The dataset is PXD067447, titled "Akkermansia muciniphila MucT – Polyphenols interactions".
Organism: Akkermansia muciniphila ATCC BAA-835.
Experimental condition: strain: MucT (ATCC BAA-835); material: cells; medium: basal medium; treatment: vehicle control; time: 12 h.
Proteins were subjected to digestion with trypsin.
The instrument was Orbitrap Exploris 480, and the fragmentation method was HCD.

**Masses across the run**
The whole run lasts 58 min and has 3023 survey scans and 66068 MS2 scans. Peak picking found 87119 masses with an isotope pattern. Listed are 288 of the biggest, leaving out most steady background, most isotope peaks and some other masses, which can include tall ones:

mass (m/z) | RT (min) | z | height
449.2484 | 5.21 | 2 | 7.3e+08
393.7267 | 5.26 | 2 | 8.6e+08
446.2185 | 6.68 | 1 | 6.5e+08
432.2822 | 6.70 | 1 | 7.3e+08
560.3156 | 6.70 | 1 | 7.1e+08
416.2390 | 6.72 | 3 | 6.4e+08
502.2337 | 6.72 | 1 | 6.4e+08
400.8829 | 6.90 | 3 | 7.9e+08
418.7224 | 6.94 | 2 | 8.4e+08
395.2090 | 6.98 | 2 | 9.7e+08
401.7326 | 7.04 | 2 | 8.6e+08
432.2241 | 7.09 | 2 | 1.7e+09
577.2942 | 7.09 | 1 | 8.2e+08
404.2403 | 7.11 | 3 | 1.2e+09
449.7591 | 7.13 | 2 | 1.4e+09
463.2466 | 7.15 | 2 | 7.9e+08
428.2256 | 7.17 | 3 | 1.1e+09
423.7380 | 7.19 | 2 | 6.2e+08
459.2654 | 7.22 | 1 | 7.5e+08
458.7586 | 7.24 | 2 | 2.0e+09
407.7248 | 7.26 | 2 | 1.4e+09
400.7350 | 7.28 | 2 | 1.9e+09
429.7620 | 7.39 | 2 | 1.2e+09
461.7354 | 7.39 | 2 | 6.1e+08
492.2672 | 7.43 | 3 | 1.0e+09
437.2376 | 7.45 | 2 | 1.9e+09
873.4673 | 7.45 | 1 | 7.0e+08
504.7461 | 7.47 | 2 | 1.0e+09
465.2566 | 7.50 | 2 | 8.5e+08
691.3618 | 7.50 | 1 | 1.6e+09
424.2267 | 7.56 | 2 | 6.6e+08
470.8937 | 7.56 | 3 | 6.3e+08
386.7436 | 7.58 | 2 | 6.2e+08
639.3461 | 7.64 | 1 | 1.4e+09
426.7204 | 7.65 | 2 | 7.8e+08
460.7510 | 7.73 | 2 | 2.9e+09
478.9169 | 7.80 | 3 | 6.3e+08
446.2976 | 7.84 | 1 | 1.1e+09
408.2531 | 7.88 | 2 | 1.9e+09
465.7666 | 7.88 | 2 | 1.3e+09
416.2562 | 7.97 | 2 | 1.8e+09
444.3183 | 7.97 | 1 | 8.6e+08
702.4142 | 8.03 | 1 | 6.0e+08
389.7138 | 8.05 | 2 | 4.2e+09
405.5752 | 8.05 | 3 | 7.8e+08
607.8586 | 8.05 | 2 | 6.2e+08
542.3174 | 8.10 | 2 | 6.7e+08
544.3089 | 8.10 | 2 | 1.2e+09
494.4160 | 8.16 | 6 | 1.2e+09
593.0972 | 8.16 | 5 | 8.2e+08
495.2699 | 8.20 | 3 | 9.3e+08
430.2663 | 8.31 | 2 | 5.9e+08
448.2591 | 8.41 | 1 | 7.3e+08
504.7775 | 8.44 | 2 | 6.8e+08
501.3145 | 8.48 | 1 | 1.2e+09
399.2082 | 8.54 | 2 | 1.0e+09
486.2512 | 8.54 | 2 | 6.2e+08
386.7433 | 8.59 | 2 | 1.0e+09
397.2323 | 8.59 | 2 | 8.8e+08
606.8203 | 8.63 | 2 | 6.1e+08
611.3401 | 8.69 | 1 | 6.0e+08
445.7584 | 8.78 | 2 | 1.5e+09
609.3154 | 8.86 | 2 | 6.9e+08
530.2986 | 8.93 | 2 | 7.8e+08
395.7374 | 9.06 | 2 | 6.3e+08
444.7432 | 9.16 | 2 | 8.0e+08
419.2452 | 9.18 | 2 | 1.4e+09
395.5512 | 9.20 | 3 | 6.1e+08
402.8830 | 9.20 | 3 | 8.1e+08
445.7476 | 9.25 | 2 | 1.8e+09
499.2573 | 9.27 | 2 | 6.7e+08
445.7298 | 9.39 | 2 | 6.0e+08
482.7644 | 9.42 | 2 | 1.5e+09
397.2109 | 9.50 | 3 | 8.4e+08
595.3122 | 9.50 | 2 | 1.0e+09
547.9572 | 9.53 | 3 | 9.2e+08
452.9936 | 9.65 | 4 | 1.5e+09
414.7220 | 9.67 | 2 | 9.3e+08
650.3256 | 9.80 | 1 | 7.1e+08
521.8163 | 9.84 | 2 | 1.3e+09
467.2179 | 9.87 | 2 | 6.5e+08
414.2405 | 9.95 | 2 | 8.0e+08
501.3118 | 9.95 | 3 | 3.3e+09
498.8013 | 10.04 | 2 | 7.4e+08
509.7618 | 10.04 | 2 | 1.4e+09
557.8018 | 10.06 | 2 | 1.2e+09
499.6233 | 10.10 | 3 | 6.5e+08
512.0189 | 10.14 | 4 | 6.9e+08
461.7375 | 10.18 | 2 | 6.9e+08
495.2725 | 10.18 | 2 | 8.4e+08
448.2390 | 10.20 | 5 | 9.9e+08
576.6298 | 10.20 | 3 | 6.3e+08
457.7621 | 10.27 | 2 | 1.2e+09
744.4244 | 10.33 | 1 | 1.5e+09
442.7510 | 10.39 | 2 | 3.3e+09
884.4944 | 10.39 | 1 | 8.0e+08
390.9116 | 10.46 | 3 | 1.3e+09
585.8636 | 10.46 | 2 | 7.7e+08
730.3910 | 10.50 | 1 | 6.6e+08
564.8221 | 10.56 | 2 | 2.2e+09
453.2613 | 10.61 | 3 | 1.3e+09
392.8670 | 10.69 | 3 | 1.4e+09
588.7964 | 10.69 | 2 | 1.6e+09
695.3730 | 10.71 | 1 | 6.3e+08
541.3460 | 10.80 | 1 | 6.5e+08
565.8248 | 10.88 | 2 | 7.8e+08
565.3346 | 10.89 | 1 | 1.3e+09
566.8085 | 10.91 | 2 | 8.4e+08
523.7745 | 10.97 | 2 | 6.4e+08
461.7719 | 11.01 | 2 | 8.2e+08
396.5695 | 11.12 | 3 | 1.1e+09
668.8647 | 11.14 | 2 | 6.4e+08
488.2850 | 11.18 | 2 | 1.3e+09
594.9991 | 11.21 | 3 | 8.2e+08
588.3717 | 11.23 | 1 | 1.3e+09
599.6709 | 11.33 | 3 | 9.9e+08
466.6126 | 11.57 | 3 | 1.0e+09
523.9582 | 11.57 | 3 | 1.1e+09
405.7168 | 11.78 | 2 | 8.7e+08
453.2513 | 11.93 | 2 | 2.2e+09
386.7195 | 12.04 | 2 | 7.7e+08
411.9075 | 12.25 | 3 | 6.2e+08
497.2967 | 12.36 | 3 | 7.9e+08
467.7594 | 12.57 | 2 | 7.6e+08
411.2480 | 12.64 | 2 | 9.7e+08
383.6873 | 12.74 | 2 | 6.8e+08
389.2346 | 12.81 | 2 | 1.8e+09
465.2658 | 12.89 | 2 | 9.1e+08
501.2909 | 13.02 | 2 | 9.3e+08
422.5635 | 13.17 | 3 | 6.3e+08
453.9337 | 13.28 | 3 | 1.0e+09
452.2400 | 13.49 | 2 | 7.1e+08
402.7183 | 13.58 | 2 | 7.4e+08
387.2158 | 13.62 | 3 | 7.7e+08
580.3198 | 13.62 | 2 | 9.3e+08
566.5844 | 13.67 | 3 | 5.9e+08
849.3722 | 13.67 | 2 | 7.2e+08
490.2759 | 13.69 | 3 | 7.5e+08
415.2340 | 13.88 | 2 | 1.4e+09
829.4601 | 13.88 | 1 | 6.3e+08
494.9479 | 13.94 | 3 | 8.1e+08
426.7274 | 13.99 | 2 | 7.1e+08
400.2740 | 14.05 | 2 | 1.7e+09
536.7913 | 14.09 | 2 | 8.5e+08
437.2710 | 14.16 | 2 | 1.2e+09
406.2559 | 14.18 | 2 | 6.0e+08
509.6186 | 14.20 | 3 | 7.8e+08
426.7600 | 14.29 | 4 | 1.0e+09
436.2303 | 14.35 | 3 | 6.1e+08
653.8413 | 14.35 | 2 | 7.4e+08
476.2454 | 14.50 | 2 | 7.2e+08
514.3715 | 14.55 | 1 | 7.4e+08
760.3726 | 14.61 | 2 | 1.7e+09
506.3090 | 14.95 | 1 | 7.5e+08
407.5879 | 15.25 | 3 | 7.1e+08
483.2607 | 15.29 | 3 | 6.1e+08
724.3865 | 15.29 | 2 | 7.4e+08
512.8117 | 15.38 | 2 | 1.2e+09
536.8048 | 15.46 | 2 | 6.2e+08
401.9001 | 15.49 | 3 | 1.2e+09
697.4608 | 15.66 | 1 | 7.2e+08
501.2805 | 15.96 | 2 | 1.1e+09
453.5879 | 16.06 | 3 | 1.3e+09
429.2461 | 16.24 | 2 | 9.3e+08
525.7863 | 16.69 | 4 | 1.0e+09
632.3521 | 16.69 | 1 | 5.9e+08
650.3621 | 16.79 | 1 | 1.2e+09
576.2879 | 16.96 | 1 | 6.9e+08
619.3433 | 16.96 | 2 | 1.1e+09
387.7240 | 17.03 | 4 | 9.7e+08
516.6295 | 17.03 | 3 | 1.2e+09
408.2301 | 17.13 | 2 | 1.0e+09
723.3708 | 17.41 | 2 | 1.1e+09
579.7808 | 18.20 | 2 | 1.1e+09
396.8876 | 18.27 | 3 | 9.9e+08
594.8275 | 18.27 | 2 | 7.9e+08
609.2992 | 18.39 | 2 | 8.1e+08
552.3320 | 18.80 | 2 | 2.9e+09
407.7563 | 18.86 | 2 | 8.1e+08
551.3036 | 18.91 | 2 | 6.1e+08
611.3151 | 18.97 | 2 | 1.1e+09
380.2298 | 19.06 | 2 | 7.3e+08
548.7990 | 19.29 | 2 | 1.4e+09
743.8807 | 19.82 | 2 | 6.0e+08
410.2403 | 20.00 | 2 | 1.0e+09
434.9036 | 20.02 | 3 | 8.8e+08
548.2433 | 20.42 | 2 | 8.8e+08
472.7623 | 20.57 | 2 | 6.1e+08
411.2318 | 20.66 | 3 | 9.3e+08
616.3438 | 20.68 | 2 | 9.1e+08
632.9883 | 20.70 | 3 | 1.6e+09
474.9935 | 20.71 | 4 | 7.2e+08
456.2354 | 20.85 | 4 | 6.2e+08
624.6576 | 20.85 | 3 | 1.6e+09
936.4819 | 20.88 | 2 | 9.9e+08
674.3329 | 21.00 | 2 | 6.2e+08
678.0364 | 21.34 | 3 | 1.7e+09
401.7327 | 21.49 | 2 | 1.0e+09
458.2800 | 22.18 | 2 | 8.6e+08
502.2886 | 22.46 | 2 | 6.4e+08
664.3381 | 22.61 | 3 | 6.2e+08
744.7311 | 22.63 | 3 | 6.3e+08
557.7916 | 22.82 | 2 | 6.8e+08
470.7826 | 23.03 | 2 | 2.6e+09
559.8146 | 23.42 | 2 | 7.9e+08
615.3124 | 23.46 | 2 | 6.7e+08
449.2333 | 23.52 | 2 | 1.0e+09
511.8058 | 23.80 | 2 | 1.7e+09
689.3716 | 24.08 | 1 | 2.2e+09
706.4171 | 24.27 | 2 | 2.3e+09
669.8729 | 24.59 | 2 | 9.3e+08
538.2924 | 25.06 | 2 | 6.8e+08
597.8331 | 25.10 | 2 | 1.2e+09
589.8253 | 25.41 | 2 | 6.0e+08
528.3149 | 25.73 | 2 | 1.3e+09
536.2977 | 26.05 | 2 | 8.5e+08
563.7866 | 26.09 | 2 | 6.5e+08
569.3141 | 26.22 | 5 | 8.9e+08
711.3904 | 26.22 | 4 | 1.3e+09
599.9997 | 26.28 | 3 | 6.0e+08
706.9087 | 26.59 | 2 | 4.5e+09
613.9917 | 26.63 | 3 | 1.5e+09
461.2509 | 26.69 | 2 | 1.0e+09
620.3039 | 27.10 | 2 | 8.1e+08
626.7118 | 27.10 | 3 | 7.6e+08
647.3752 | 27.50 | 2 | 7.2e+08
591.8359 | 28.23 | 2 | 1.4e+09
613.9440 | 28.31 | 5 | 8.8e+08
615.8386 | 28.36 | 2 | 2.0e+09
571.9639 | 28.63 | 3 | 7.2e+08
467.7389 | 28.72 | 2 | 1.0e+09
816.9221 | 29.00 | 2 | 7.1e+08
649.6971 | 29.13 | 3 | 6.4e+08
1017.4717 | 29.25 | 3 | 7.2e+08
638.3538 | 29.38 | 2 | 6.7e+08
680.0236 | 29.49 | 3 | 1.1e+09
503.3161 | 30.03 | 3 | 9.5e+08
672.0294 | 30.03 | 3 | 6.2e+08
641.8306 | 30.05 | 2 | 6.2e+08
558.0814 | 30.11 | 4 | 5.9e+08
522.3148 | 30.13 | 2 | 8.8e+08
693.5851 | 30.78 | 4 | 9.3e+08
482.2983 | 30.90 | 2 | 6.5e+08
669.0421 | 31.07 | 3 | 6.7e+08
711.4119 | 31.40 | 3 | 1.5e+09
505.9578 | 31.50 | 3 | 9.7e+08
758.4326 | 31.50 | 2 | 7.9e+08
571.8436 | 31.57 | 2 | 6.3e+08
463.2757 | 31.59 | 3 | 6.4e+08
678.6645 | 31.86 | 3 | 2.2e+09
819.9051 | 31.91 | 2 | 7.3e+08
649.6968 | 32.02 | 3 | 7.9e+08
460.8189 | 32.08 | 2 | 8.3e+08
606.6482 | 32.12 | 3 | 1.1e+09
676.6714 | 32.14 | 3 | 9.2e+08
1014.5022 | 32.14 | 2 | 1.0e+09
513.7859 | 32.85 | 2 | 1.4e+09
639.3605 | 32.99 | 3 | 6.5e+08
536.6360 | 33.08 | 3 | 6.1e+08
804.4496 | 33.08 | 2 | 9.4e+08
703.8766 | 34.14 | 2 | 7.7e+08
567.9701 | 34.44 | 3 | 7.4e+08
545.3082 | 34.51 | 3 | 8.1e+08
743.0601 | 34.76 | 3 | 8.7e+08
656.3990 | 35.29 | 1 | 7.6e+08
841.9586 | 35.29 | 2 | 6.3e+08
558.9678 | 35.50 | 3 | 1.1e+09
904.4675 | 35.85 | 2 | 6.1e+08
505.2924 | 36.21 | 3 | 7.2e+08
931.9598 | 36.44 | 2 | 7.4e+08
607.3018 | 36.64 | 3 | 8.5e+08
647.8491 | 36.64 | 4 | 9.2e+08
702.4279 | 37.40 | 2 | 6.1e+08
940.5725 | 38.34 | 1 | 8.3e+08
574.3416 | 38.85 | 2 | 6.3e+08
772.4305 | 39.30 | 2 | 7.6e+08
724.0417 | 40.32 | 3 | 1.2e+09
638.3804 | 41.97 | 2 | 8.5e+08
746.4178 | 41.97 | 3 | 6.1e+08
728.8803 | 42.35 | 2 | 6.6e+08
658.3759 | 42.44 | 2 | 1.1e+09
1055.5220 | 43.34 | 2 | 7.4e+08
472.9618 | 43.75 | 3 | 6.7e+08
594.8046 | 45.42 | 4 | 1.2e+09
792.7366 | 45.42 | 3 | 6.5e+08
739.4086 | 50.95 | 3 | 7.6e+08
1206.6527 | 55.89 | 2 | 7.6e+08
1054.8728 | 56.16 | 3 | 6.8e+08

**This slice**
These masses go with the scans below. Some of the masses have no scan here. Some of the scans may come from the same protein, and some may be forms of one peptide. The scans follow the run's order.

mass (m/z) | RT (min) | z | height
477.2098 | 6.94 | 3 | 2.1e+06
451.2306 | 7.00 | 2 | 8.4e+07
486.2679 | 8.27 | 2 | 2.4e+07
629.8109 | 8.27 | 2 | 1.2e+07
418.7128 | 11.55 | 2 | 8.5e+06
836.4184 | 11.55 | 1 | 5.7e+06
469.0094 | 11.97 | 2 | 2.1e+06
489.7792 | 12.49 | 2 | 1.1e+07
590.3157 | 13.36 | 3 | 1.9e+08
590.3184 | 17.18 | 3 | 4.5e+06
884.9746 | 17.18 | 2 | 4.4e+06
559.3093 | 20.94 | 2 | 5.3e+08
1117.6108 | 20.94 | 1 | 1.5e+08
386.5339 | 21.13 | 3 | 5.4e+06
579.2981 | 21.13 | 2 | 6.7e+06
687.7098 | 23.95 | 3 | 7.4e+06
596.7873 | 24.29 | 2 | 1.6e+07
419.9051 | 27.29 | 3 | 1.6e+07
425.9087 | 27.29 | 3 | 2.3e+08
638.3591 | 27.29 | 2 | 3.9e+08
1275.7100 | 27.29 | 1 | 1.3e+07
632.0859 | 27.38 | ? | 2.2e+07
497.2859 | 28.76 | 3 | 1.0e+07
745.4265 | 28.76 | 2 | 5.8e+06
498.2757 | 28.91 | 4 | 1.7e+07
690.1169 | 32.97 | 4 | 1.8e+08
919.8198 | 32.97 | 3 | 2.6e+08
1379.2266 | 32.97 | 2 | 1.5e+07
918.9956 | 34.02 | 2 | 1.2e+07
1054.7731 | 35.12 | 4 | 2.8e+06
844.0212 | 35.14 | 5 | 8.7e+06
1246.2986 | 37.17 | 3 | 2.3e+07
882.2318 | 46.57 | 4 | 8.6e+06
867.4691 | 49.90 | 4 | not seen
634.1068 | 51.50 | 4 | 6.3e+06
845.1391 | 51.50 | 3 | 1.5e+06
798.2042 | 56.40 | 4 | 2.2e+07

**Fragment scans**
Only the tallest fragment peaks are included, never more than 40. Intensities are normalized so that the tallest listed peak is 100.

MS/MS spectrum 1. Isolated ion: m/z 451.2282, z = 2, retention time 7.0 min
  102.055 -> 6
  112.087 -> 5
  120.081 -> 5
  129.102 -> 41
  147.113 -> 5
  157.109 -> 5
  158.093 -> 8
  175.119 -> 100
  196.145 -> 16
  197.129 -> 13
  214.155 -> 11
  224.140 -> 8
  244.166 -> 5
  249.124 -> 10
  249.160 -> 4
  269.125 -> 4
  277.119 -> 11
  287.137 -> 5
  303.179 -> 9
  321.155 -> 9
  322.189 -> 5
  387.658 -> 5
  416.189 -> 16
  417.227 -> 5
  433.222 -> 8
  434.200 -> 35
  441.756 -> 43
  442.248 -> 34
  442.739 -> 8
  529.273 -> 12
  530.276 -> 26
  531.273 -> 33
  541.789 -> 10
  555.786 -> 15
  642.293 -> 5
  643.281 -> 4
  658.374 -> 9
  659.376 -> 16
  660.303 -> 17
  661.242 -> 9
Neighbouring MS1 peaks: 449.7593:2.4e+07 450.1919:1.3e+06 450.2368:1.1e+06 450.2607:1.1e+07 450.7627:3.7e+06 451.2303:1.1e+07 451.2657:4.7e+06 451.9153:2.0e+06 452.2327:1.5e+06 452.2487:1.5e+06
Peak labels: 175.119 [y1], 303.179 [y2], 417.227 [y3], 531.273 [y4], 660.303 [y5], 157.109 [y1-H2O], 158.093 [y1-NH3], 642.293 [y5-H2O], 643.281 [y5-NH3], 224.140 [b2-H2O], 214.155 [a2], 102.055 [immonium E], 112.087 [immonium R-NH3]
What it could be:
#1 QLENNQR, 99%

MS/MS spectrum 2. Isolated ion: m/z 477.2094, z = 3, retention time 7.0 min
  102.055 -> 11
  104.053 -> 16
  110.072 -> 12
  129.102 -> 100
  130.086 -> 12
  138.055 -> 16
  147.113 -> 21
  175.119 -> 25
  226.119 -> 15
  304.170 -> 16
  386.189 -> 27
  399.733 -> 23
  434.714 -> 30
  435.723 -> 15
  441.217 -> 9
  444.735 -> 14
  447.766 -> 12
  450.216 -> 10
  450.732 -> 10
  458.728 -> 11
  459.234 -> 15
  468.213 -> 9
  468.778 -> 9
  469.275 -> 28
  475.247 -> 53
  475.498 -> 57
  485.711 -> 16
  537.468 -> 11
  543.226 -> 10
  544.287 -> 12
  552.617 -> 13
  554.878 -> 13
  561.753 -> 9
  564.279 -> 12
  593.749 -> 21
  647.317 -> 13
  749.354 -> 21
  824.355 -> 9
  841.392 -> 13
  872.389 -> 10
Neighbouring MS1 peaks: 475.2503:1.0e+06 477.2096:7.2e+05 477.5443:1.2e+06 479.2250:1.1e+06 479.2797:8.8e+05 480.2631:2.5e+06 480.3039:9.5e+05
Peak labels: 175.119 [y1], 485.711 [y10++], 824.355 [y8-H2O], 872.389 [b11-H2O]
What it could be:
#1 IGDSSGAGSASSDYR, 45%
#2 DGWDVAHQEPM[+15.9949]K with an M+1 precursor, 5%
#3 anything else, 50%
The fragments do not clearly separate these candidates.

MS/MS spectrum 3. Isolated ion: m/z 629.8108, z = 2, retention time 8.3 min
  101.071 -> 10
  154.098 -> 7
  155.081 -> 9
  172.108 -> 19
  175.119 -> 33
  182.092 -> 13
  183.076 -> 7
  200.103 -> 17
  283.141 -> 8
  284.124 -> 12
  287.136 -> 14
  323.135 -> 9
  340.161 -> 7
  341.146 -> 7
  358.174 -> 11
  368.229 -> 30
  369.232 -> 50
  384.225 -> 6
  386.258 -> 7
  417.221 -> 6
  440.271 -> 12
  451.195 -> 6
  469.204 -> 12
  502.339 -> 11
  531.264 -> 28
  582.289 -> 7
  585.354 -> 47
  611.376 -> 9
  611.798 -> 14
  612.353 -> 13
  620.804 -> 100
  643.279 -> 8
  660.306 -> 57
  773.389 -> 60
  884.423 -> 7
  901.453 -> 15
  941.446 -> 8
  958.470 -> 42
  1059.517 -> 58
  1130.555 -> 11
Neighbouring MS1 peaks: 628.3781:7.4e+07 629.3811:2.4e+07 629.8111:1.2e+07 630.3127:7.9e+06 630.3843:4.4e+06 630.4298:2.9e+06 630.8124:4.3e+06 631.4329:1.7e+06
Compared with scan 1, this peptide measures about 357.17 Da heavier. Recurring here: that scan's y1, y3, y4 and y5.
Peak labels: 175.119 [y1], 417.221 [y3], 531.264 [y4], 660.306 [y5], 773.389 [y6], 901.453 [y7], 958.470 [y8], 1059.517 [y9], 1130.555 [y10], 200.103 [b2], 358.174 [b4], 643.279 [y5-NH3], 884.423 [y7-NH3], 941.446 [y8-NH3], 182.092 [b2-H2O], 183.076 [b2-NH3], 283.141 [b3-H2O], 284.124 [b3-NH3], 340.161 [b4-H2O], 341.146 [b4-NH3], 469.204 [b5-NH3], 582.289 [b6-NH3], 101.071 [a1], 172.108 [a2], 620.804 [precursor-H2O++], 287.136 [int(TGQ)]
What it could be:
#1 QATGQLENNQR, 99%

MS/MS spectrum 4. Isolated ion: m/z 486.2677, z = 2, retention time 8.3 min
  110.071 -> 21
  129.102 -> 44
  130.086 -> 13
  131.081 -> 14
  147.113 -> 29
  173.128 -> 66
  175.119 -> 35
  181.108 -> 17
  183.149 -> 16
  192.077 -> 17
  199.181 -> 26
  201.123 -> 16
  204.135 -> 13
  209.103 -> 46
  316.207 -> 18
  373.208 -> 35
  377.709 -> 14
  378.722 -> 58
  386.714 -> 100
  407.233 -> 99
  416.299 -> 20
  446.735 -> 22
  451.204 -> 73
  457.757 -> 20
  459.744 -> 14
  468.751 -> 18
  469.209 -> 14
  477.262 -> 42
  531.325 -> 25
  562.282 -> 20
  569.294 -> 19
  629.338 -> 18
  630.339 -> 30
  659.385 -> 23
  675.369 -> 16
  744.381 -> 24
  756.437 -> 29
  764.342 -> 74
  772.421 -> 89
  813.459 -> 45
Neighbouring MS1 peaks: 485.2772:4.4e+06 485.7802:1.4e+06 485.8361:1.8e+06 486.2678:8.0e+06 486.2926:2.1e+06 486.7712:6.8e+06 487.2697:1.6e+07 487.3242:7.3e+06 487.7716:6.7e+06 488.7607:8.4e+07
Peak labels: 175.119 [y1], 416.299 [y3], 531.325 [y4], 659.385 [y5], 756.437 [y6], 378.722 [y6++], 813.459 [y7], 407.233 [y7++], 457.757 [y8++], 131.081 [a2], 477.262 [precursor-H2O++]
What it could be:
#1 GTGPQDKLR, 99%

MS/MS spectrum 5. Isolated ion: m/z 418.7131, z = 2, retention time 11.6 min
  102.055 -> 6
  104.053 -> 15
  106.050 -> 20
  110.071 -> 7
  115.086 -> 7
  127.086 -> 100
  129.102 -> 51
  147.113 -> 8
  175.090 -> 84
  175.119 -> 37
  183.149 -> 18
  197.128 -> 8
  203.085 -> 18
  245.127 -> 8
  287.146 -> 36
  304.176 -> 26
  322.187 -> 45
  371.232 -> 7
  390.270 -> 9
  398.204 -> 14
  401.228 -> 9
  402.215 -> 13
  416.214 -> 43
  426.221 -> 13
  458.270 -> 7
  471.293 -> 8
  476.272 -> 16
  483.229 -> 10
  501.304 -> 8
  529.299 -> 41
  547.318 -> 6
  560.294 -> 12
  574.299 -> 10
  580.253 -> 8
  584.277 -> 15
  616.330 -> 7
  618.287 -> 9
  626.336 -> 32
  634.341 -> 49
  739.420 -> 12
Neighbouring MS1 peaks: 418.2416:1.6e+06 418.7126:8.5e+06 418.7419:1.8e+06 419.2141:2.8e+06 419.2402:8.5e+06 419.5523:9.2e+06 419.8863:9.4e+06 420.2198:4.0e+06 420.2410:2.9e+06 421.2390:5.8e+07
Peak labels: 106.050 [y1], 476.272 [y4], 634.341 [y6], 203.085 [b2], 245.127 [b5++], 618.287 [b6], 529.299 [y5-H2O], 616.330 [y6-H2O], 175.090 [a2], 371.232 [int(KEL)], 416.214 [int(SAKE)], 102.055 [immonium E], 104.053 [immonium M]
What it could be:
#1 AMSAKELS, 99%

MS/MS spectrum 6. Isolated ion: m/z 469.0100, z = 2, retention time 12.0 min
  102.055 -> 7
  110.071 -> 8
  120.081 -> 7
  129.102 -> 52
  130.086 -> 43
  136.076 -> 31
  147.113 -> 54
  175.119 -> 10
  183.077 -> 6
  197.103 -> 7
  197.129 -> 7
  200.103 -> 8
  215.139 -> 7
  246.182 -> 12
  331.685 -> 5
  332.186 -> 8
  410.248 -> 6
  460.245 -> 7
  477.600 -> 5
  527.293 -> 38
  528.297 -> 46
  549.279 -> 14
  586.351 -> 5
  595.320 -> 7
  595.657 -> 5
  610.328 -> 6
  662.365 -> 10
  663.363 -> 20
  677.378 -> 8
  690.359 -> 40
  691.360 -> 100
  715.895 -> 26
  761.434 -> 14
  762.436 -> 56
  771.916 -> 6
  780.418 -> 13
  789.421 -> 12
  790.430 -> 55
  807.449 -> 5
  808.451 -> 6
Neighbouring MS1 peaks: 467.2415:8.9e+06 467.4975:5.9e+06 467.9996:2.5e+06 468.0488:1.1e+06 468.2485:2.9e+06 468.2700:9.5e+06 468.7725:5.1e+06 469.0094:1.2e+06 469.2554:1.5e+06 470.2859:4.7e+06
Peak labels: none made
What it could be: no confident match

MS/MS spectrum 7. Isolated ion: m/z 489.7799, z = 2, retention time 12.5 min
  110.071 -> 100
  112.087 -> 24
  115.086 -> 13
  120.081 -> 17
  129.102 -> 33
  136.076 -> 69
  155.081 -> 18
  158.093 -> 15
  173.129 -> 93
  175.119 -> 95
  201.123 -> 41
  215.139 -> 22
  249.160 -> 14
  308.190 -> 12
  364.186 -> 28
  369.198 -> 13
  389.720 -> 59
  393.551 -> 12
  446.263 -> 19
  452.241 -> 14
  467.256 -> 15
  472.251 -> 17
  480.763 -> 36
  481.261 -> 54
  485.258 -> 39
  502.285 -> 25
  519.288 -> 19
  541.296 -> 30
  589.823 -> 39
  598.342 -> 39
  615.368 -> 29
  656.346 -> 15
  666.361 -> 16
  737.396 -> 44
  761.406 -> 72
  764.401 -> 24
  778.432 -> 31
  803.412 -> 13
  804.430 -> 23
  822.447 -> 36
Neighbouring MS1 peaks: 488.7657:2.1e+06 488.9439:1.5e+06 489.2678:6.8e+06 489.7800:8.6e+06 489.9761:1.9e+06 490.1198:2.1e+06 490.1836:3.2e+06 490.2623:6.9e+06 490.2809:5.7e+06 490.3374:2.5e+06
Peak labels: 175.119 [y1], 502.285 [y4], 615.368 [y5], 308.190 [y5++], 778.432 [y6], 389.720 [y6++], 446.263 [y7++], 201.123 [b2], 364.186 [b3], 804.430 [b7], 158.093 [y1-NH3], 485.258 [y4-NH3], 598.342 [y5-NH3], 761.406 [y6-NH3], 173.129 [a2], 481.261 [precursor-NH3++], 112.087 [immonium R-NH3], 136.076 [immonium Y]
What it could be:
#1 SLYLNGRR, 98%

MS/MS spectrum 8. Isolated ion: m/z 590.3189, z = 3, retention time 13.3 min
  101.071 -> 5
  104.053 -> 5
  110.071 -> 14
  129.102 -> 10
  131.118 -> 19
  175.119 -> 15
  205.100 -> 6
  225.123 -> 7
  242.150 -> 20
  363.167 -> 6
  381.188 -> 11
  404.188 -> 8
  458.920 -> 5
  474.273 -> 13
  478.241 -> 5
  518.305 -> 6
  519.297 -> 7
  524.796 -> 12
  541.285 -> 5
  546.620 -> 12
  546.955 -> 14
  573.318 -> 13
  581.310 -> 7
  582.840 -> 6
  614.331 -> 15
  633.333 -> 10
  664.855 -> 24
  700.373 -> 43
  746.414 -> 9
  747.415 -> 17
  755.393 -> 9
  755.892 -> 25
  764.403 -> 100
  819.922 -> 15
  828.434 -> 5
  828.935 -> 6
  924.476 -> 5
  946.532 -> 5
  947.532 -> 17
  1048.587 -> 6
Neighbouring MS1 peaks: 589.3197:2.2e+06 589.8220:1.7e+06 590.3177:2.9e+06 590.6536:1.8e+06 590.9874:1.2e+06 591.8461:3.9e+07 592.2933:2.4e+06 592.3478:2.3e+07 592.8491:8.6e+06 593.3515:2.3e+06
Peak labels: 175.119 [y1], 614.331 [y10++], 664.855 [y11++], 700.373 [y12++], 764.403 [y13++], 828.434 [y14++], 242.150 [b2], 755.393 [y13-H2O++], 755.892 [y13-NH3++], 819.922 [y14-NH3++], 225.123 [b2-NH3], 581.310 [b6-H2O], 101.071 [immonium Q], 828.935 [y14++ iso1]
What it could be:
#1 LQQATGQLENNQRIR, 90%
Another precursor seems to contribute: MTSLIDKNTR [z=2] - 518.305 [y4], 633.333 [y5], 746.414 [y6], 946.532 [y8]

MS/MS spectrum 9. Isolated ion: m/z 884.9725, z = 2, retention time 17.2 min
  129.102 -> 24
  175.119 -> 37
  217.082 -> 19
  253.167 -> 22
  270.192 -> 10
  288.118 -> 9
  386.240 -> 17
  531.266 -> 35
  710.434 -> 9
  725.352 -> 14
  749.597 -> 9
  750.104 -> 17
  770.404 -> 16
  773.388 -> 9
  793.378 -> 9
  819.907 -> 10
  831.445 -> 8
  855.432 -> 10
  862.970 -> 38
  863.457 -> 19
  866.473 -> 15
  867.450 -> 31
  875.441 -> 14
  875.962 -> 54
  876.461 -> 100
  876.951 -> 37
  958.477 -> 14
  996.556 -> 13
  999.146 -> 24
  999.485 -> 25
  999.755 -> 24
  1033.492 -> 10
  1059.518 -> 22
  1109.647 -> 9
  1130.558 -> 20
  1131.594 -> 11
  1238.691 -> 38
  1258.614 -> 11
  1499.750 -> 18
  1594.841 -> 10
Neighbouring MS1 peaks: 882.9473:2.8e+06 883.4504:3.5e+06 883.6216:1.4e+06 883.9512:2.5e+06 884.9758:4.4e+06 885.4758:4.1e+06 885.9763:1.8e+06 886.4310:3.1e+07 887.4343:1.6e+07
Relative to scan 3, the neutral mass is about 510.32 Da heavier. The peaks in common include scan 3's y1, y4, y6, y8, y9 and y10. Shifted by that mass: that scan's b2 to 710.434 (b6 here).
Peak labels: 175.119 [y1], 531.266 [y4], 773.388 [y6], 958.477 [y8], 1059.518 [y9], 1130.558 [y10], 1258.614 [y11], 1499.750 [y13], 270.192 [b2], 710.434 [b6], 996.556 [b9], 1109.647 [b10], 1238.691 [b11], 1594.841 [b14], 819.907 [y14-NH3++], 253.167 [b2-NH3], 875.962 [precursor-H2O++], 876.461 [precursor-NH3++]
What it could be:
#1 LRLQQATGQLENNQR, 99%

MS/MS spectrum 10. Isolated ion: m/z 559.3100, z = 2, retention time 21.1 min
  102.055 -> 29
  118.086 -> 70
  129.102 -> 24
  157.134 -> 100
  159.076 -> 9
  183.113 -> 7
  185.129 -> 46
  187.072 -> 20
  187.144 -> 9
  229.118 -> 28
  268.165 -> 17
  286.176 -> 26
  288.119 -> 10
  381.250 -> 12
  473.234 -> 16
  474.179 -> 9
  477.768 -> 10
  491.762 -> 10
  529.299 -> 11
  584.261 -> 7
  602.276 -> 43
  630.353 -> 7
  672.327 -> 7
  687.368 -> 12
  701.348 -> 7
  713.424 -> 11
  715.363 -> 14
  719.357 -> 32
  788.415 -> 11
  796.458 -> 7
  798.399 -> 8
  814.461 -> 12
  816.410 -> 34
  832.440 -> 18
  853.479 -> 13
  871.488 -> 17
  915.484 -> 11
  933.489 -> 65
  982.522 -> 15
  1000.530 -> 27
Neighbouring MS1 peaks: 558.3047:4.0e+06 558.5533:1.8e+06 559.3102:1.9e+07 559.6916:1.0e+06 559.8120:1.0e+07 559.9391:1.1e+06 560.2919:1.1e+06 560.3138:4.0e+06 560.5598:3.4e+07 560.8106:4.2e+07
Peak labels: 118.086 [y1], 719.357 [y7], 832.440 [y8], 933.489 [y9], 185.129 [b2], 286.176 [b3], 713.424 [b7], 814.461 [b8], 871.488 [b9], 1000.530 [b10], 229.118 [y2-H2O], 701.348 [y7-H2O], 915.484 [y9-H2O], 268.165 [b3-H2O], 381.250 [b4-H2O], 796.458 [b8-H2O], 853.479 [b9-H2O], 982.522 [b10-H2O], 491.762 [b10-H2O++], 157.134 [a2], 159.076 [int(TG)], 187.072 [int(GE)], 288.119 [int(GET)], 102.055 [immonium E]
What it could be:
#1 ALTIKGETGEV, 99%

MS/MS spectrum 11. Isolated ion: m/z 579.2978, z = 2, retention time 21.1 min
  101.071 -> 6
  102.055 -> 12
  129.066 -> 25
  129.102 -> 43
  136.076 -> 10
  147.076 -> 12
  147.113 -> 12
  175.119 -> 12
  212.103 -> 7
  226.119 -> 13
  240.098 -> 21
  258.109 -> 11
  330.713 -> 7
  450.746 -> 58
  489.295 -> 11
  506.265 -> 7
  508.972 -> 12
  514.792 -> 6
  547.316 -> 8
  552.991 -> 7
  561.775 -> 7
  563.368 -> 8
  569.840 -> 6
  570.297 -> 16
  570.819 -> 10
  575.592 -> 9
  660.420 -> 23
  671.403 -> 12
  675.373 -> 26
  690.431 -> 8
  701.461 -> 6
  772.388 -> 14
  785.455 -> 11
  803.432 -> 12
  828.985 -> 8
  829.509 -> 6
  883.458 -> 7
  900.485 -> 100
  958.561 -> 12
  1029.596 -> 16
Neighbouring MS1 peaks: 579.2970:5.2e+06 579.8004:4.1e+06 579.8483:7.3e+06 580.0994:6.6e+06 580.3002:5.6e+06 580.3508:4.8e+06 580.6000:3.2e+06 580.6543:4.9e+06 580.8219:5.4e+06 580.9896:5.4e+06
Peak labels: 147.113 [y1], 489.295 [y3], 675.373 [y4], 803.432 [y5], 900.485 [y6], 450.746 [y6++], 258.109 [b2], 129.102 [y1-H2O], 883.458 [y6-NH3], 506.265 [y7-NH3++], 240.098 [b2-H2O], 102.055 [a1], 570.297 [precursor-H2O++], 226.119 [int(QP)], 101.071 [immonium Q]
What it could be:
#1 EQPQWWRK, 99%
Another precursor seems to contribute: KAEQLLQSLK [z=2] - 701.461 [y6], 829.509 [y7], 958.561 [y8], 1029.596 [y9]

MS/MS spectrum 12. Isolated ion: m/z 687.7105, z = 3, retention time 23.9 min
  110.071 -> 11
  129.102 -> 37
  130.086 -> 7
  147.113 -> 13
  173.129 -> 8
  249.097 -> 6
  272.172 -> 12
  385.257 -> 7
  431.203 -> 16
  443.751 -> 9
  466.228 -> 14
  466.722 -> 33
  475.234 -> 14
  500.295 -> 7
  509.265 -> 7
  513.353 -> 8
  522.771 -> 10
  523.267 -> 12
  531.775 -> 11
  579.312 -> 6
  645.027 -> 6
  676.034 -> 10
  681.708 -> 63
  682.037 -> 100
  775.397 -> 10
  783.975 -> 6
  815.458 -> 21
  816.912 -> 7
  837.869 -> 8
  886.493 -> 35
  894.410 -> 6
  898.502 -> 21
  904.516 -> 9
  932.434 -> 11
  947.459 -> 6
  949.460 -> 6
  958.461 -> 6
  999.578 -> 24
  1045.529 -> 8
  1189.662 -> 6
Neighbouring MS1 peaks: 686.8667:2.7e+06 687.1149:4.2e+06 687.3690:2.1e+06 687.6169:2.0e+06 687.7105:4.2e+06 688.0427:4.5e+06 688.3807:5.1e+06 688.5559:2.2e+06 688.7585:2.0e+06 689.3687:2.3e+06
Peak labels: 272.172 [y2], 385.257 [y3], 513.353 [y4], 815.458 [y6], 886.493 [y7], 443.751 [y7++], 999.578 [y8], 500.295 [y8++], 783.975 [y13++], 898.502 [y15++], 645.027 [y16+++], 949.460 [b8], 475.234 [b8++], 531.775 [b9++], 249.097 [b2-NH3], 431.203 [b7-NH3++], 932.434 [b8-NH3], 466.228 [b8-H2O++], 466.722 [b8-NH3++], 1045.529 [b9-NH3], 522.771 [b9-H2O++], 523.267 [b9-NH3++], 579.312 [b10-H2O++], 681.708 [precursor-H2O+++], 682.037 [precursor-NH3+++], 110.071 [immonium H]
What it could be:
#1 QHNDRINAILAQC[+71.0371]KLPR, 75%
#2 anything else, 25%

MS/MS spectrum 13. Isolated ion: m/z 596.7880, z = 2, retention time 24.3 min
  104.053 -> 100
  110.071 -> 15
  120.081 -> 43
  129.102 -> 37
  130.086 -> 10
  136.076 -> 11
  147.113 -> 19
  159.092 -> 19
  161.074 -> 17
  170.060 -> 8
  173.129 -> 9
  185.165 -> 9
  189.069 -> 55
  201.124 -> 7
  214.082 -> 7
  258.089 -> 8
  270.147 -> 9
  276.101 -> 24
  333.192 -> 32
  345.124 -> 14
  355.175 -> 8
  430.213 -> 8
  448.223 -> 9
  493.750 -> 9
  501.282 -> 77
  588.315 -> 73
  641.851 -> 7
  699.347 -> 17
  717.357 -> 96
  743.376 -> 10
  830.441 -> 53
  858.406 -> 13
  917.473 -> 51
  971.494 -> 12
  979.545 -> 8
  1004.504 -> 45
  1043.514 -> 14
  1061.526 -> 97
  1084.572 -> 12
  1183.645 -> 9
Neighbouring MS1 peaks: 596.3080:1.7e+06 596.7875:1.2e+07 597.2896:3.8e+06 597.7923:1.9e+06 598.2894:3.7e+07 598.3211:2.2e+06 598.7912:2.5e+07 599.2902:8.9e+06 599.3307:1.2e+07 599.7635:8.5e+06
Peak labels: 147.113 [y1], 333.192 [y2], 501.282 [y4], 588.315 [y5], 717.357 [y6], 830.441 [y7], 917.473 [y8], 1004.504 [y9], 1061.526 [y10], 189.069 [b2], 276.101 [b3], 129.102 [y1-H2O], 130.086 [y1-NH3], 699.347 [y6-H2O], 493.750 [y9-H2O++], 1043.514 [y10-H2O], 258.089 [b3-H2O], 345.124 [b4-H2O], 161.074 [a2], 173.129 [int(SL-CO)], 201.124 [int(SL)], 355.175 [int(PAW)], 104.053 [immonium M], 159.092 [immonium W]
What it could be:
#1 MGSSLESPAWK, 99%
Another precursor seems to contribute: FDGNAVVIIDKDNNPR [z=3] - 743.376 [y6], 858.406 [y7], 971.494 [y8], 1084.572 [y9], 1183.645 [y10]

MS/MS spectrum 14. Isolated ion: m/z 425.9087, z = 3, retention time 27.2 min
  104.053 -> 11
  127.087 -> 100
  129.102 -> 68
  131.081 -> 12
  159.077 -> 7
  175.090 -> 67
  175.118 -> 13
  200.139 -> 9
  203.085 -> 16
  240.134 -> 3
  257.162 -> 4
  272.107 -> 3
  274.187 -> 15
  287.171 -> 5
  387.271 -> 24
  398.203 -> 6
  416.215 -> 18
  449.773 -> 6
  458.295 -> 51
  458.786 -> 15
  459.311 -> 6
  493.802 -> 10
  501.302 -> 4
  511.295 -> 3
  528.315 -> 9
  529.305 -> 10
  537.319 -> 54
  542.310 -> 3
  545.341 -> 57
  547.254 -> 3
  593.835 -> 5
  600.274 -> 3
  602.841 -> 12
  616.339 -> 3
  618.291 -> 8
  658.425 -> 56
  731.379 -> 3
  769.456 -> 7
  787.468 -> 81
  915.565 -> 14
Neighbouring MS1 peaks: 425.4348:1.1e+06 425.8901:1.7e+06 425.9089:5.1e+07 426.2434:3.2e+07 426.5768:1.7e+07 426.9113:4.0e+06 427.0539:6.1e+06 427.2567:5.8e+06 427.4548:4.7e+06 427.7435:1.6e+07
Compared with scan 5, this peptide measures about 439.29 Da heavier. Shared peaks include scan 5's b2 and b6. Moved by the same mass: that scan's y1 to 545.341 (y5 here), y4 to 915.565 (y8 here).
Peak labels: 175.118 [y1], 274.187 [y2], 387.271 [y3], 545.341 [y5], 658.425 [y6], 787.468 [y7], 915.565 [y8], 493.802 [y9++], 537.319 [y10++], 602.841 [y11++], 203.085 [b2], 618.291 [b6], 731.379 [b7], 257.162 [y2-NH3], 528.315 [y5-NH3], 769.456 [y7-H2O], 449.773 [y8-NH3++], 593.835 [y11-H2O++], 272.107 [b3-H2O], 175.090 [a2], 131.081 [int(SA-CO)], 159.077 [int(SA)], 200.139 [int(AK)], 287.171 [int(SAK)], 416.215 [int(SAKE)], 104.053 [immonium M]
What it could be:
#1 AMSAKELSALVR, 99%

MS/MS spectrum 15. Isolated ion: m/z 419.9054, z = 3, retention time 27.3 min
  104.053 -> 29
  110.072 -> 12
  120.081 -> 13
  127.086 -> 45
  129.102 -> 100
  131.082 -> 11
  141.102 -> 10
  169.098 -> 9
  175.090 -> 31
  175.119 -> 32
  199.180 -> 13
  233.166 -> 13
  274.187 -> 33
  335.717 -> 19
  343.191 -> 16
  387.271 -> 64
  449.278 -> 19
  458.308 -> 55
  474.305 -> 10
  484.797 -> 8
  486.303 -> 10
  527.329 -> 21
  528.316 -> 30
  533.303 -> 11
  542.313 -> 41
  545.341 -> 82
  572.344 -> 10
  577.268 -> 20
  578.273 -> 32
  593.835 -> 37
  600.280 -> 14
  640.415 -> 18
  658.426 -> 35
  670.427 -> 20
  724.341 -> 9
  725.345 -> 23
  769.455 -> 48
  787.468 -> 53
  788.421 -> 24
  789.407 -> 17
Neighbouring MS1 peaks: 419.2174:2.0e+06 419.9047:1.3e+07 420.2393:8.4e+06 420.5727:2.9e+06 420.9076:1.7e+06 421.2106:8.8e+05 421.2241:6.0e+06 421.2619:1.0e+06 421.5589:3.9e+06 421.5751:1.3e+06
Compared with scan 14, this peptide measures about 18.01 Da lighter. The peaks in common include that scan's y1, y2, y3, y5 and y6. Shifted by that mass, divided by the ion's charge: scan 14's b6 to 600.280, y7 to 769.455, y9++ to 484.797, y10++ to 528.316, y11++ to 593.835.
Peak labels: 175.119 [y1], 274.187 [y2], 387.271 [y3], 458.308 [y4], 545.341 [y5], 658.426 [y6], 769.455 [y7], 449.278 [y8++], 484.797 [y9++], 528.316 [y10++], 593.835 [y11++], 600.280 [b6], 527.329 [y5-H2O], 640.415 [y6-H2O], 175.090 [a2], 104.053 [immonium M]
What it could be:
#1 AMSAKE[-18.0106]LSALVR, 85%
#2 anything else, 15%

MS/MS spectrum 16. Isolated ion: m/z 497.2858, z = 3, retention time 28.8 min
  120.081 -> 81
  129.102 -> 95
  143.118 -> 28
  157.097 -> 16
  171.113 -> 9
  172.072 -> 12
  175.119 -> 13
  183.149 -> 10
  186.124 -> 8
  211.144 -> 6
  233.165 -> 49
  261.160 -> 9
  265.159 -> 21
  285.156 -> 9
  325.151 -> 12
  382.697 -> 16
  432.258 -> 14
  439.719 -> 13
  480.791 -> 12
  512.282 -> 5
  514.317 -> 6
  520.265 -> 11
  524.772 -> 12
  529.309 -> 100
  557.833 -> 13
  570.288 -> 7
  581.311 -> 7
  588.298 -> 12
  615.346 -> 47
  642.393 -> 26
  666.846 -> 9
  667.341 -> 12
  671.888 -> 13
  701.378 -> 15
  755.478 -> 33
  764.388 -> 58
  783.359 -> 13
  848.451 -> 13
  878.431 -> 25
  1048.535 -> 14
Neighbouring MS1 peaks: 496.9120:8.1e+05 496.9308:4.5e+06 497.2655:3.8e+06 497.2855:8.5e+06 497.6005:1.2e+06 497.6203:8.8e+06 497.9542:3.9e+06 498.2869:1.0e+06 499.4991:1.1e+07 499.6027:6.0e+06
Peak labels: 175.119 [y1], 432.258 [y4], 529.309 [y5], 265.159 [y5++], 642.393 [y6], 755.478 [y7], 514.317 [y10++], 557.833 [y11++], 615.346 [y12++], 671.888 [y13++], 261.160 [b2], 848.451 [b8], 512.282 [y5-NH3], 233.165 [a2], 143.118 [int(GI-CO)], 171.113 [int(GI)], 183.149 [int(LP-CO)], 186.124 [int(GK)], 211.144 [int(LP)], 120.081 [immonium F]
What it could be:
#1 FLDSSGKLLPGISR, 99%
Another precursor seems to contribute: GVGNLGLNPFNCKR [z=3] - 157.097 [b2], 520.265 [y4], 764.388 [y6], 878.431 [y7], 1048.535 [y9]

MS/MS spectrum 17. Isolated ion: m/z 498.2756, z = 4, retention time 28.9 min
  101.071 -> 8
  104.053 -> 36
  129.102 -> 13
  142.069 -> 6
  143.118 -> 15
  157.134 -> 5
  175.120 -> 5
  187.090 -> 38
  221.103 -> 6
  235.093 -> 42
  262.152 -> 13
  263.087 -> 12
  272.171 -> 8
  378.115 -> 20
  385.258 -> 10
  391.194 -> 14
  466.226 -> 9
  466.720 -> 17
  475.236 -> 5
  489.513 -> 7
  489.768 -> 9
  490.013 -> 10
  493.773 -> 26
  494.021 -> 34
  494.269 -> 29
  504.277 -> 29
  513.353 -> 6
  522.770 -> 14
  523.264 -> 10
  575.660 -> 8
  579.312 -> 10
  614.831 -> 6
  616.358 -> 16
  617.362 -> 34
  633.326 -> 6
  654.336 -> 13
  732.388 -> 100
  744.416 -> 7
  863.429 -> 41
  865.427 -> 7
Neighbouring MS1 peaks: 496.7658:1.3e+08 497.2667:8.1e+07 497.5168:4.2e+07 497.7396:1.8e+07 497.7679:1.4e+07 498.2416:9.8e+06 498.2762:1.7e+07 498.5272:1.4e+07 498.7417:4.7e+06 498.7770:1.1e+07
Peak labels: 175.120 [y1], 272.171 [y2], 385.258 [y3], 513.353 [y4], 616.358 [y5], 744.416 [y6], 575.660 [y15+++], 475.236 [b8++], 466.226 [b8-H2O++], 466.720 [b8-NH3++], 522.770 [b9-H2O++], 523.264 [b9-NH3++], 579.312 [b10-H2O++], 614.831 [b11-H2O++], 101.071 [a1], 493.773 [precursor-H2O++++], 494.021 [precursor-NH3++++], 494.269 [precursor-NH3++++ iso1]
What it could be:
#1 QHNDRINAILAQCKLPR, 99%
Another precursor seems to contribute: MMDLLESR [z=2] - 262.152 [y2], 263.087 [b2], 378.115 [b3], 391.194 [y3], 504.277 [y4], 617.362 [y5], 732.388 [y6], 863.429 [y7]

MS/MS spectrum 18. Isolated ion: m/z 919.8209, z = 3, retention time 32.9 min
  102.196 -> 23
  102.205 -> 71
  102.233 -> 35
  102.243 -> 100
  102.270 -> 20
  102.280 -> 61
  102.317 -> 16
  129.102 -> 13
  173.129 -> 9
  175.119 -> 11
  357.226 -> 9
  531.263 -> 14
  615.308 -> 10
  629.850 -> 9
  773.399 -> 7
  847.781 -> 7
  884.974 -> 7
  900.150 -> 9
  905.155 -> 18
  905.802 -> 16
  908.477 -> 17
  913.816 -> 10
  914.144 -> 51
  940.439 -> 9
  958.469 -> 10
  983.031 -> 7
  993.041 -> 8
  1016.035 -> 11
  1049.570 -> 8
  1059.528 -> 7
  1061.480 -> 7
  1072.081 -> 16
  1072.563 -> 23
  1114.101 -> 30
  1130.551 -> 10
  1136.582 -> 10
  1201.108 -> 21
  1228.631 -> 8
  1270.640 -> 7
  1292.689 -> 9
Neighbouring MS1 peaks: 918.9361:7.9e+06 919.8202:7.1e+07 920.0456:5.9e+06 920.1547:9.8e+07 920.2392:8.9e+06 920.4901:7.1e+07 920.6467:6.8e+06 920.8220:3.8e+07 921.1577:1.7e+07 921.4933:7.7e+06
Compared with scan 9, this peptide measures about 988.51 Da heavier. Shared peaks include scan 9's y1, y4, y6, y8, y9 and y10.
Peak labels: 175.119 [y1], 531.263 [y4], 773.399 [y6], 958.469 [y8], 1059.528 [y9], 1130.551 [y10], 884.974 [y15++], 1072.081 [y18++], 1136.582 [y19++], 1201.108 [y20++], 357.226 [b3], 615.308 [b5], 629.850 [b10++], 993.041 [b17++], 1049.570 [b18++], 1114.101 [b19++], 1270.640 [y21-NH3++], 173.129 [a2], 913.816 [precursor-H2O+++], 914.144 [precursor-NH3+++]
What it could be:
#1 SLREELFNLRLQQATGQLENNQR, 99%

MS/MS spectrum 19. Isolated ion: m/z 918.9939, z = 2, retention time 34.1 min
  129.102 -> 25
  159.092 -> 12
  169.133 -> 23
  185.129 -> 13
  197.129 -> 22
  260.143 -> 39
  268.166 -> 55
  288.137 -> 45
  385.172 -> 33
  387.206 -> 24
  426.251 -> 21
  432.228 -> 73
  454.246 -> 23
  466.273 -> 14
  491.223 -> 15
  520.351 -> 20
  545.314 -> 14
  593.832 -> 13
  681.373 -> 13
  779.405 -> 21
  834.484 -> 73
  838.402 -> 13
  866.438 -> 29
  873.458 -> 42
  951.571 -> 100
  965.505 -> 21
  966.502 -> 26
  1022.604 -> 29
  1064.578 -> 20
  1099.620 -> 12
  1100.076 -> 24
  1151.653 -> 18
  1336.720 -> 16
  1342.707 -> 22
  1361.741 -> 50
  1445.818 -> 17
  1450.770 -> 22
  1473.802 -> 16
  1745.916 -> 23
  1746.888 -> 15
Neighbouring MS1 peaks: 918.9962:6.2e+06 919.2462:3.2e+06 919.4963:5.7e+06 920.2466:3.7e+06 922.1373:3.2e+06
Peak labels: 432.228 [y4], 545.314 [y5], 951.571 [y9], 1022.604 [y10], 1151.653 [y11], 1336.720 [y13], 1450.770 [y14], 288.137 [b2], 387.206 [b3], 129.102 [y1-H2O], 260.143 [a2], 268.166 [int(LPG)], 520.351 [int(PPVLL)]
What it could be:
#1 C[+71.0371]LVNGQEAPPVLLPGMK, 75%
#2 anything else, 25%

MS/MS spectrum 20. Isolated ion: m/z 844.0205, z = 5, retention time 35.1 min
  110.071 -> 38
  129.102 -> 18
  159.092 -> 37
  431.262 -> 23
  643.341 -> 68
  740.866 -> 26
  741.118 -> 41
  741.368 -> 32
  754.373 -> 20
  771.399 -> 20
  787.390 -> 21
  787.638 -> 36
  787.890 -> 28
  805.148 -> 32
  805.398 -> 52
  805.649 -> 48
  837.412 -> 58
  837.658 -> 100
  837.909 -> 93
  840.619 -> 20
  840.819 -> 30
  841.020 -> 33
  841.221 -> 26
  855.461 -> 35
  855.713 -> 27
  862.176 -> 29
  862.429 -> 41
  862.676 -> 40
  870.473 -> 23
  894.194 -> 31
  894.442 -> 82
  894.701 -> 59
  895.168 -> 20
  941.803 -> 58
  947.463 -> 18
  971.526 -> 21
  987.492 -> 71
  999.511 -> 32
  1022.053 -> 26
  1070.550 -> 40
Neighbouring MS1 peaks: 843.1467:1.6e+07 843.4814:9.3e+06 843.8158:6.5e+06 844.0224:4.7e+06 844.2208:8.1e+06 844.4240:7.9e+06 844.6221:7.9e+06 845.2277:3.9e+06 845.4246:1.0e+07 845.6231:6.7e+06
Peak labels: 431.262 [y4], 643.341 [y6], 771.399 [y7], 870.473 [y8], 999.511 [y9], 1070.550 [y10], 894.442 [b23+++], 941.803 [b25+++], 987.492 [b26+++], 129.102 [y1-H2O], 754.373 [y7-NH3], 947.463 [b16-NH3++], 840.619 [precursor-NH3^5], 110.071 [immonium H], 159.092 [immonium W], 840.819 [precursor-NH3^5 iso1], 841.020 [precursor-NH3^5 iso2], 841.221 [precursor-NH3^5 iso3]
What it could be:
#1 MDQDRILYRGEAFTLTGNSLRQDAAHWAEVQPDGQVK, 90%

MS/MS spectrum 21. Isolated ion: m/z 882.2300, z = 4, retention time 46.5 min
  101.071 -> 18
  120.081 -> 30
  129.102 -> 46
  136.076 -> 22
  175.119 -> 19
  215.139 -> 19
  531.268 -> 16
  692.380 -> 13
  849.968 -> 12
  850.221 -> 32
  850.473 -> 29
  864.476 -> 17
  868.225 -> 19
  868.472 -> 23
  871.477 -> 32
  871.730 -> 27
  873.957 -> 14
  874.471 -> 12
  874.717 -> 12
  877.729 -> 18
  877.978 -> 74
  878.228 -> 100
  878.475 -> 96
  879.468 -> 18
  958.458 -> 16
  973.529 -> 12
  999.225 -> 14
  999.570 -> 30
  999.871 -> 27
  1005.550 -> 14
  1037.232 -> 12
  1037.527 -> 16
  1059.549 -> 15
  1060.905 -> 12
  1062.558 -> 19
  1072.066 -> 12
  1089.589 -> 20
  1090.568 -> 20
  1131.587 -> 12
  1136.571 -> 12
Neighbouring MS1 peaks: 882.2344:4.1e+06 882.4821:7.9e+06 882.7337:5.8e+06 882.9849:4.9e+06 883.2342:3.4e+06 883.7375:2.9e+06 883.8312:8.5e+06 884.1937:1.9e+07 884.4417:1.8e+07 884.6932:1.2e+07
Compared with scan 18, the neutral mass is about 768.45 Da heavier. The peaks in common include scan 18's y1, y4, y8, y18++ and y19++.
Peak labels: 175.119 [y1], 531.268 [y4], 958.458 [y8], 1072.066 [y18++], 1136.571 [y19++], 849.968 [y29++++], 692.380 [b12++], 879.468 [b15++], 999.225 [b26+++], 1037.232 [b27+++], 1005.550 [b17-NH3++], 215.139 [a2], 877.729 [precursor-H2O++++], 877.978 [precursor-NH3++++], 101.071 [immonium Q], 120.081 [immonium F], 850.221 [y29++++ iso1], 850.473 [y29++++ iso2], 878.228 [precursor-NH3++++ iso1], 878.475 [precursor-NH3++++ iso2]
What it could be:
#1 ELSALVRSLREELFNLRLQQATGQLENNQR, 60%
#2 anything else, 40%

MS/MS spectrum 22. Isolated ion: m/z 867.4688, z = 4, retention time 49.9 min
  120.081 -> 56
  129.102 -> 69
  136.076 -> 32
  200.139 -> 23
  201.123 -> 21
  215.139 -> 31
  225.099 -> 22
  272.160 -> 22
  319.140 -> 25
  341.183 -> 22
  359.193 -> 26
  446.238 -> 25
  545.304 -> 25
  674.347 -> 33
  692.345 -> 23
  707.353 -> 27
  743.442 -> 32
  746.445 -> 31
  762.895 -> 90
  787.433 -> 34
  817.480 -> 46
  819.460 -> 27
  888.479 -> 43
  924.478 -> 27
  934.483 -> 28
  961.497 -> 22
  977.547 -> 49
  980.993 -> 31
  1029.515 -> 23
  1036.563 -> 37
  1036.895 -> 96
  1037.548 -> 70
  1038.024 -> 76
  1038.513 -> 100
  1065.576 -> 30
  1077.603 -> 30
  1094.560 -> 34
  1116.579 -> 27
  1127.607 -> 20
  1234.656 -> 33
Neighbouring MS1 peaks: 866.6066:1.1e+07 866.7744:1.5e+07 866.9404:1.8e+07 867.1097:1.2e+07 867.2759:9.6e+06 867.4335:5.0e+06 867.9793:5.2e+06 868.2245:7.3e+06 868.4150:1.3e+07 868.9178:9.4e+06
Peak labels: none made
What it could be: unknown

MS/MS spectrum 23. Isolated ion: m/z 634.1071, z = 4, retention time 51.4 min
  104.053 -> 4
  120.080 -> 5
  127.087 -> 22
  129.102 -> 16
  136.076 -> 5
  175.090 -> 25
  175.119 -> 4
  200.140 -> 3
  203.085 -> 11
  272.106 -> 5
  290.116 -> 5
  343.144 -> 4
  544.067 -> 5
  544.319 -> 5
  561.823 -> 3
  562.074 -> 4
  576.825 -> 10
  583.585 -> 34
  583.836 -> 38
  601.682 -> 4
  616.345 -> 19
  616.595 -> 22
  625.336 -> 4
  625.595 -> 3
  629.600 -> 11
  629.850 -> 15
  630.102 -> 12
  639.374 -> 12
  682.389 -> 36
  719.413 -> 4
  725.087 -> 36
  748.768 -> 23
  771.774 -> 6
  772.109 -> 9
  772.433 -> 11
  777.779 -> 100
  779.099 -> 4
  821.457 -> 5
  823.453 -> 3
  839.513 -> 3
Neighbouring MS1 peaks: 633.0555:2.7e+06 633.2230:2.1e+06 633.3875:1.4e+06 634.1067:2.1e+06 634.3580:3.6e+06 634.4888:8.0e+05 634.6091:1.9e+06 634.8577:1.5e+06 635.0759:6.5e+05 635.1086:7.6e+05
Peak labels: 175.119 [y1], 601.682 [y15+++], 639.374 [y16+++], 682.389 [y17+++], 725.087 [y18+++], 748.768 [y19+++], 561.823 [y19++++], 777.779 [y20+++], 583.585 [y20++++], 821.457 [y21+++], 616.345 [y21++++], 203.085 [b2], 290.116 [b3], 272.106 [b3-H2O], 343.144 [b4-H2O], 175.090 [a2], 629.600 [precursor-H2O++++], 629.850 [precursor-NH3++++], 200.140 [int(AK)], 104.053 [immonium M], 120.080 [immonium F], 562.074 [y19++++ iso1], 583.836 [y20++++ iso1], 616.595 [y21++++ iso1], 630.102 [precursor-NH3++++ iso1]
What it could be:
#1 AMSAKELSALVRSLREELFNLR, 90%

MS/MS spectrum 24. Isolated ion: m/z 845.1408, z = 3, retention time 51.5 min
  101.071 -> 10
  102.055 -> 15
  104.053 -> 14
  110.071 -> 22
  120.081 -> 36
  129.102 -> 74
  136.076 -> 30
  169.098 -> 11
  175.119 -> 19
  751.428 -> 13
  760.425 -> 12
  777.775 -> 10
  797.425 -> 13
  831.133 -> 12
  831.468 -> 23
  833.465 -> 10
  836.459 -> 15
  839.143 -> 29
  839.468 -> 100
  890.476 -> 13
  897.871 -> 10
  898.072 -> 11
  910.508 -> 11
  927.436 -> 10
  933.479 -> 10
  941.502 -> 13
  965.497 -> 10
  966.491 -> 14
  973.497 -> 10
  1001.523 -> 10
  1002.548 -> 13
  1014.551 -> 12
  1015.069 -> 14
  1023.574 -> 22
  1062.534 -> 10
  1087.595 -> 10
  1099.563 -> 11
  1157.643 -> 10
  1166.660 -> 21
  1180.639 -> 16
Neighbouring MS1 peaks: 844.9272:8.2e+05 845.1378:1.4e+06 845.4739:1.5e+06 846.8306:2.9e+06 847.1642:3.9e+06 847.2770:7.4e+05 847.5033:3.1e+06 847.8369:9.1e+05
Peak labels: 175.119 [y1], 777.775 [y20+++], 1002.548 [b10], 1014.551 [y17-NH3++], 1157.643 [y20-NH3++], 839.143 [precursor-H2O+++], 839.468 [precursor-NH3+++], 102.055 [immonium E], 104.053 [immonium M], 120.081 [immonium F]
What it could be:
#1 AMSAKELSALVRSLREELFNLR, 60%
#2 anything else, 40%

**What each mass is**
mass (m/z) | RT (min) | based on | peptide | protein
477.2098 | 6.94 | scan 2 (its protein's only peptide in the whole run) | IGDSSGAGSASSDYR (only a guess) | Uncharacterized protein (A0A2N8HDB3), if the peptide is right (rests on one peptide)
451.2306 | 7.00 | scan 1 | QLENNQR | rpmC
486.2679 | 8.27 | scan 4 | GTGPQDKLR | Lipolytic protein G-D-S-L family (B2UL80)
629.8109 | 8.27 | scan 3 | QATGQLENNQR | rpmC
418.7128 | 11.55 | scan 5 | AMSAKELS | rpmC
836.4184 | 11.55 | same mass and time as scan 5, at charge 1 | AMSAKELS | rpmC
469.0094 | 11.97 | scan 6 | no label | -
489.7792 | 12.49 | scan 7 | SLYLNGRR | CBM6 domain-containing protein (B2UKY6)
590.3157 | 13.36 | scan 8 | LQQATGQLENNQRIR | rpmC
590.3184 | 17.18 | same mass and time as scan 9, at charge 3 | LRLQQATGQLENNQR | rpmC
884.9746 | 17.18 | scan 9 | LRLQQATGQLENNQR | rpmC
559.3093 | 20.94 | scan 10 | ALTIKGETGEV | rpmC
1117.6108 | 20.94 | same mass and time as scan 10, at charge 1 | ALTIKGETGEV | rpmC
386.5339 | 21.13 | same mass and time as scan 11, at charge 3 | EQPQWWRK | Lipolytic protein G-D-S-L family (B2UL80)
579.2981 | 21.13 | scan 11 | EQPQWWRK | Lipolytic protein G-D-S-L family (B2UL80)
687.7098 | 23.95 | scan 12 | QHNDRINAILAQC[+71.0371]KLPR (uncertain) | Lipolytic protein G-D-S-L family (B2UL80), if the peptide is right
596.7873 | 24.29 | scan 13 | MGSSLESPAWK | CBM6 domain-containing protein (B2UKY6)
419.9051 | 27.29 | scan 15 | AMSAKE[-18.0106]LSALVR | rpmC
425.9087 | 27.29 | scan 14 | AMSAKELSALVR | rpmC
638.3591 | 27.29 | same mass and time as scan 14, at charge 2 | AMSAKELSALVR | rpmC
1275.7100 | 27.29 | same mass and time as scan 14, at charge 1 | AMSAKELSALVR | rpmC
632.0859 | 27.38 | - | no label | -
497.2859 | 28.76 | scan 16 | FLDSSGKLLPGISR | Lipolytic protein G-D-S-L family (B2UL80)
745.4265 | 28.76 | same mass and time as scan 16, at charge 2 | FLDSSGKLLPGISR | Lipolytic protein G-D-S-L family (B2UL80)
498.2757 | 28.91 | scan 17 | QHNDRINAILAQCKLPR | Lipolytic protein G-D-S-L family (B2UL80)
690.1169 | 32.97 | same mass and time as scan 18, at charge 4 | SLREELFNLRLQQATGQLENNQR | rpmC
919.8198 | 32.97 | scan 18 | SLREELFNLRLQQATGQLENNQR | rpmC
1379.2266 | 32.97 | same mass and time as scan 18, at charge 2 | SLREELFNLRLQQATGQLENNQR | rpmC
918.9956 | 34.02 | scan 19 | C[+71.0371]LVNGQEAPPVLLPGMK (uncertain) | CBM6 domain-containing protein (B2UKY6), if the peptide is right
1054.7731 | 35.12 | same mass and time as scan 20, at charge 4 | MDQDRILYRGEAFTLTGNSLRQDAAHWAEVQPDGQVK | CBM6 domain-containing protein (B2UKY6)
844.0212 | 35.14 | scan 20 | MDQDRILYRGEAFTLTGNSLRQDAAHWAEVQPDGQVK | CBM6 domain-containing protein (B2UKY6)
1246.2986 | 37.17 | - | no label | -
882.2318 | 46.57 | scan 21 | ELSALVRSLREELFNLRLQQATGQLENNQR (uncertain) | rpmC, if the peptide is right
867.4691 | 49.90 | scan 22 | no label | -
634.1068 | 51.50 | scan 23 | AMSAKELSALVRSLREELFNLR | rpmC
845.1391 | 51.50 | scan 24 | AMSAKELSALVRSLREELFNLR (uncertain) | rpmC, if the peptide is right
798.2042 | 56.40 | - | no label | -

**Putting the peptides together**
- Scans 1, 3, 5, 8, 9, 10, 14, 15, 18 and 23: 9 peptides of Large ribosomal subunit protein uL29 (rpmC, B2UMT1). These scans cover residues 12-48 and 57-67 of its 67 residues. Scans 21 and 24 may belong here too.
- Scans 4, 11, 16 and 17: 4 peptides of Lipolytic protein G-D-S-L family (Amuc_0022, B2UL80). These scans cover residues 30-37, 162-187 and 197-210 of its 236 residues. Scan 12 may belong here too.
- Scans 7, 13 and 20: 3 peptides of CBM6 domain-containing protein (Amuc_1437, B2UKY6). These scans cover residues 1-37, 504-514 and 645-652 of its 716 residues. Scan 19 may belong here too.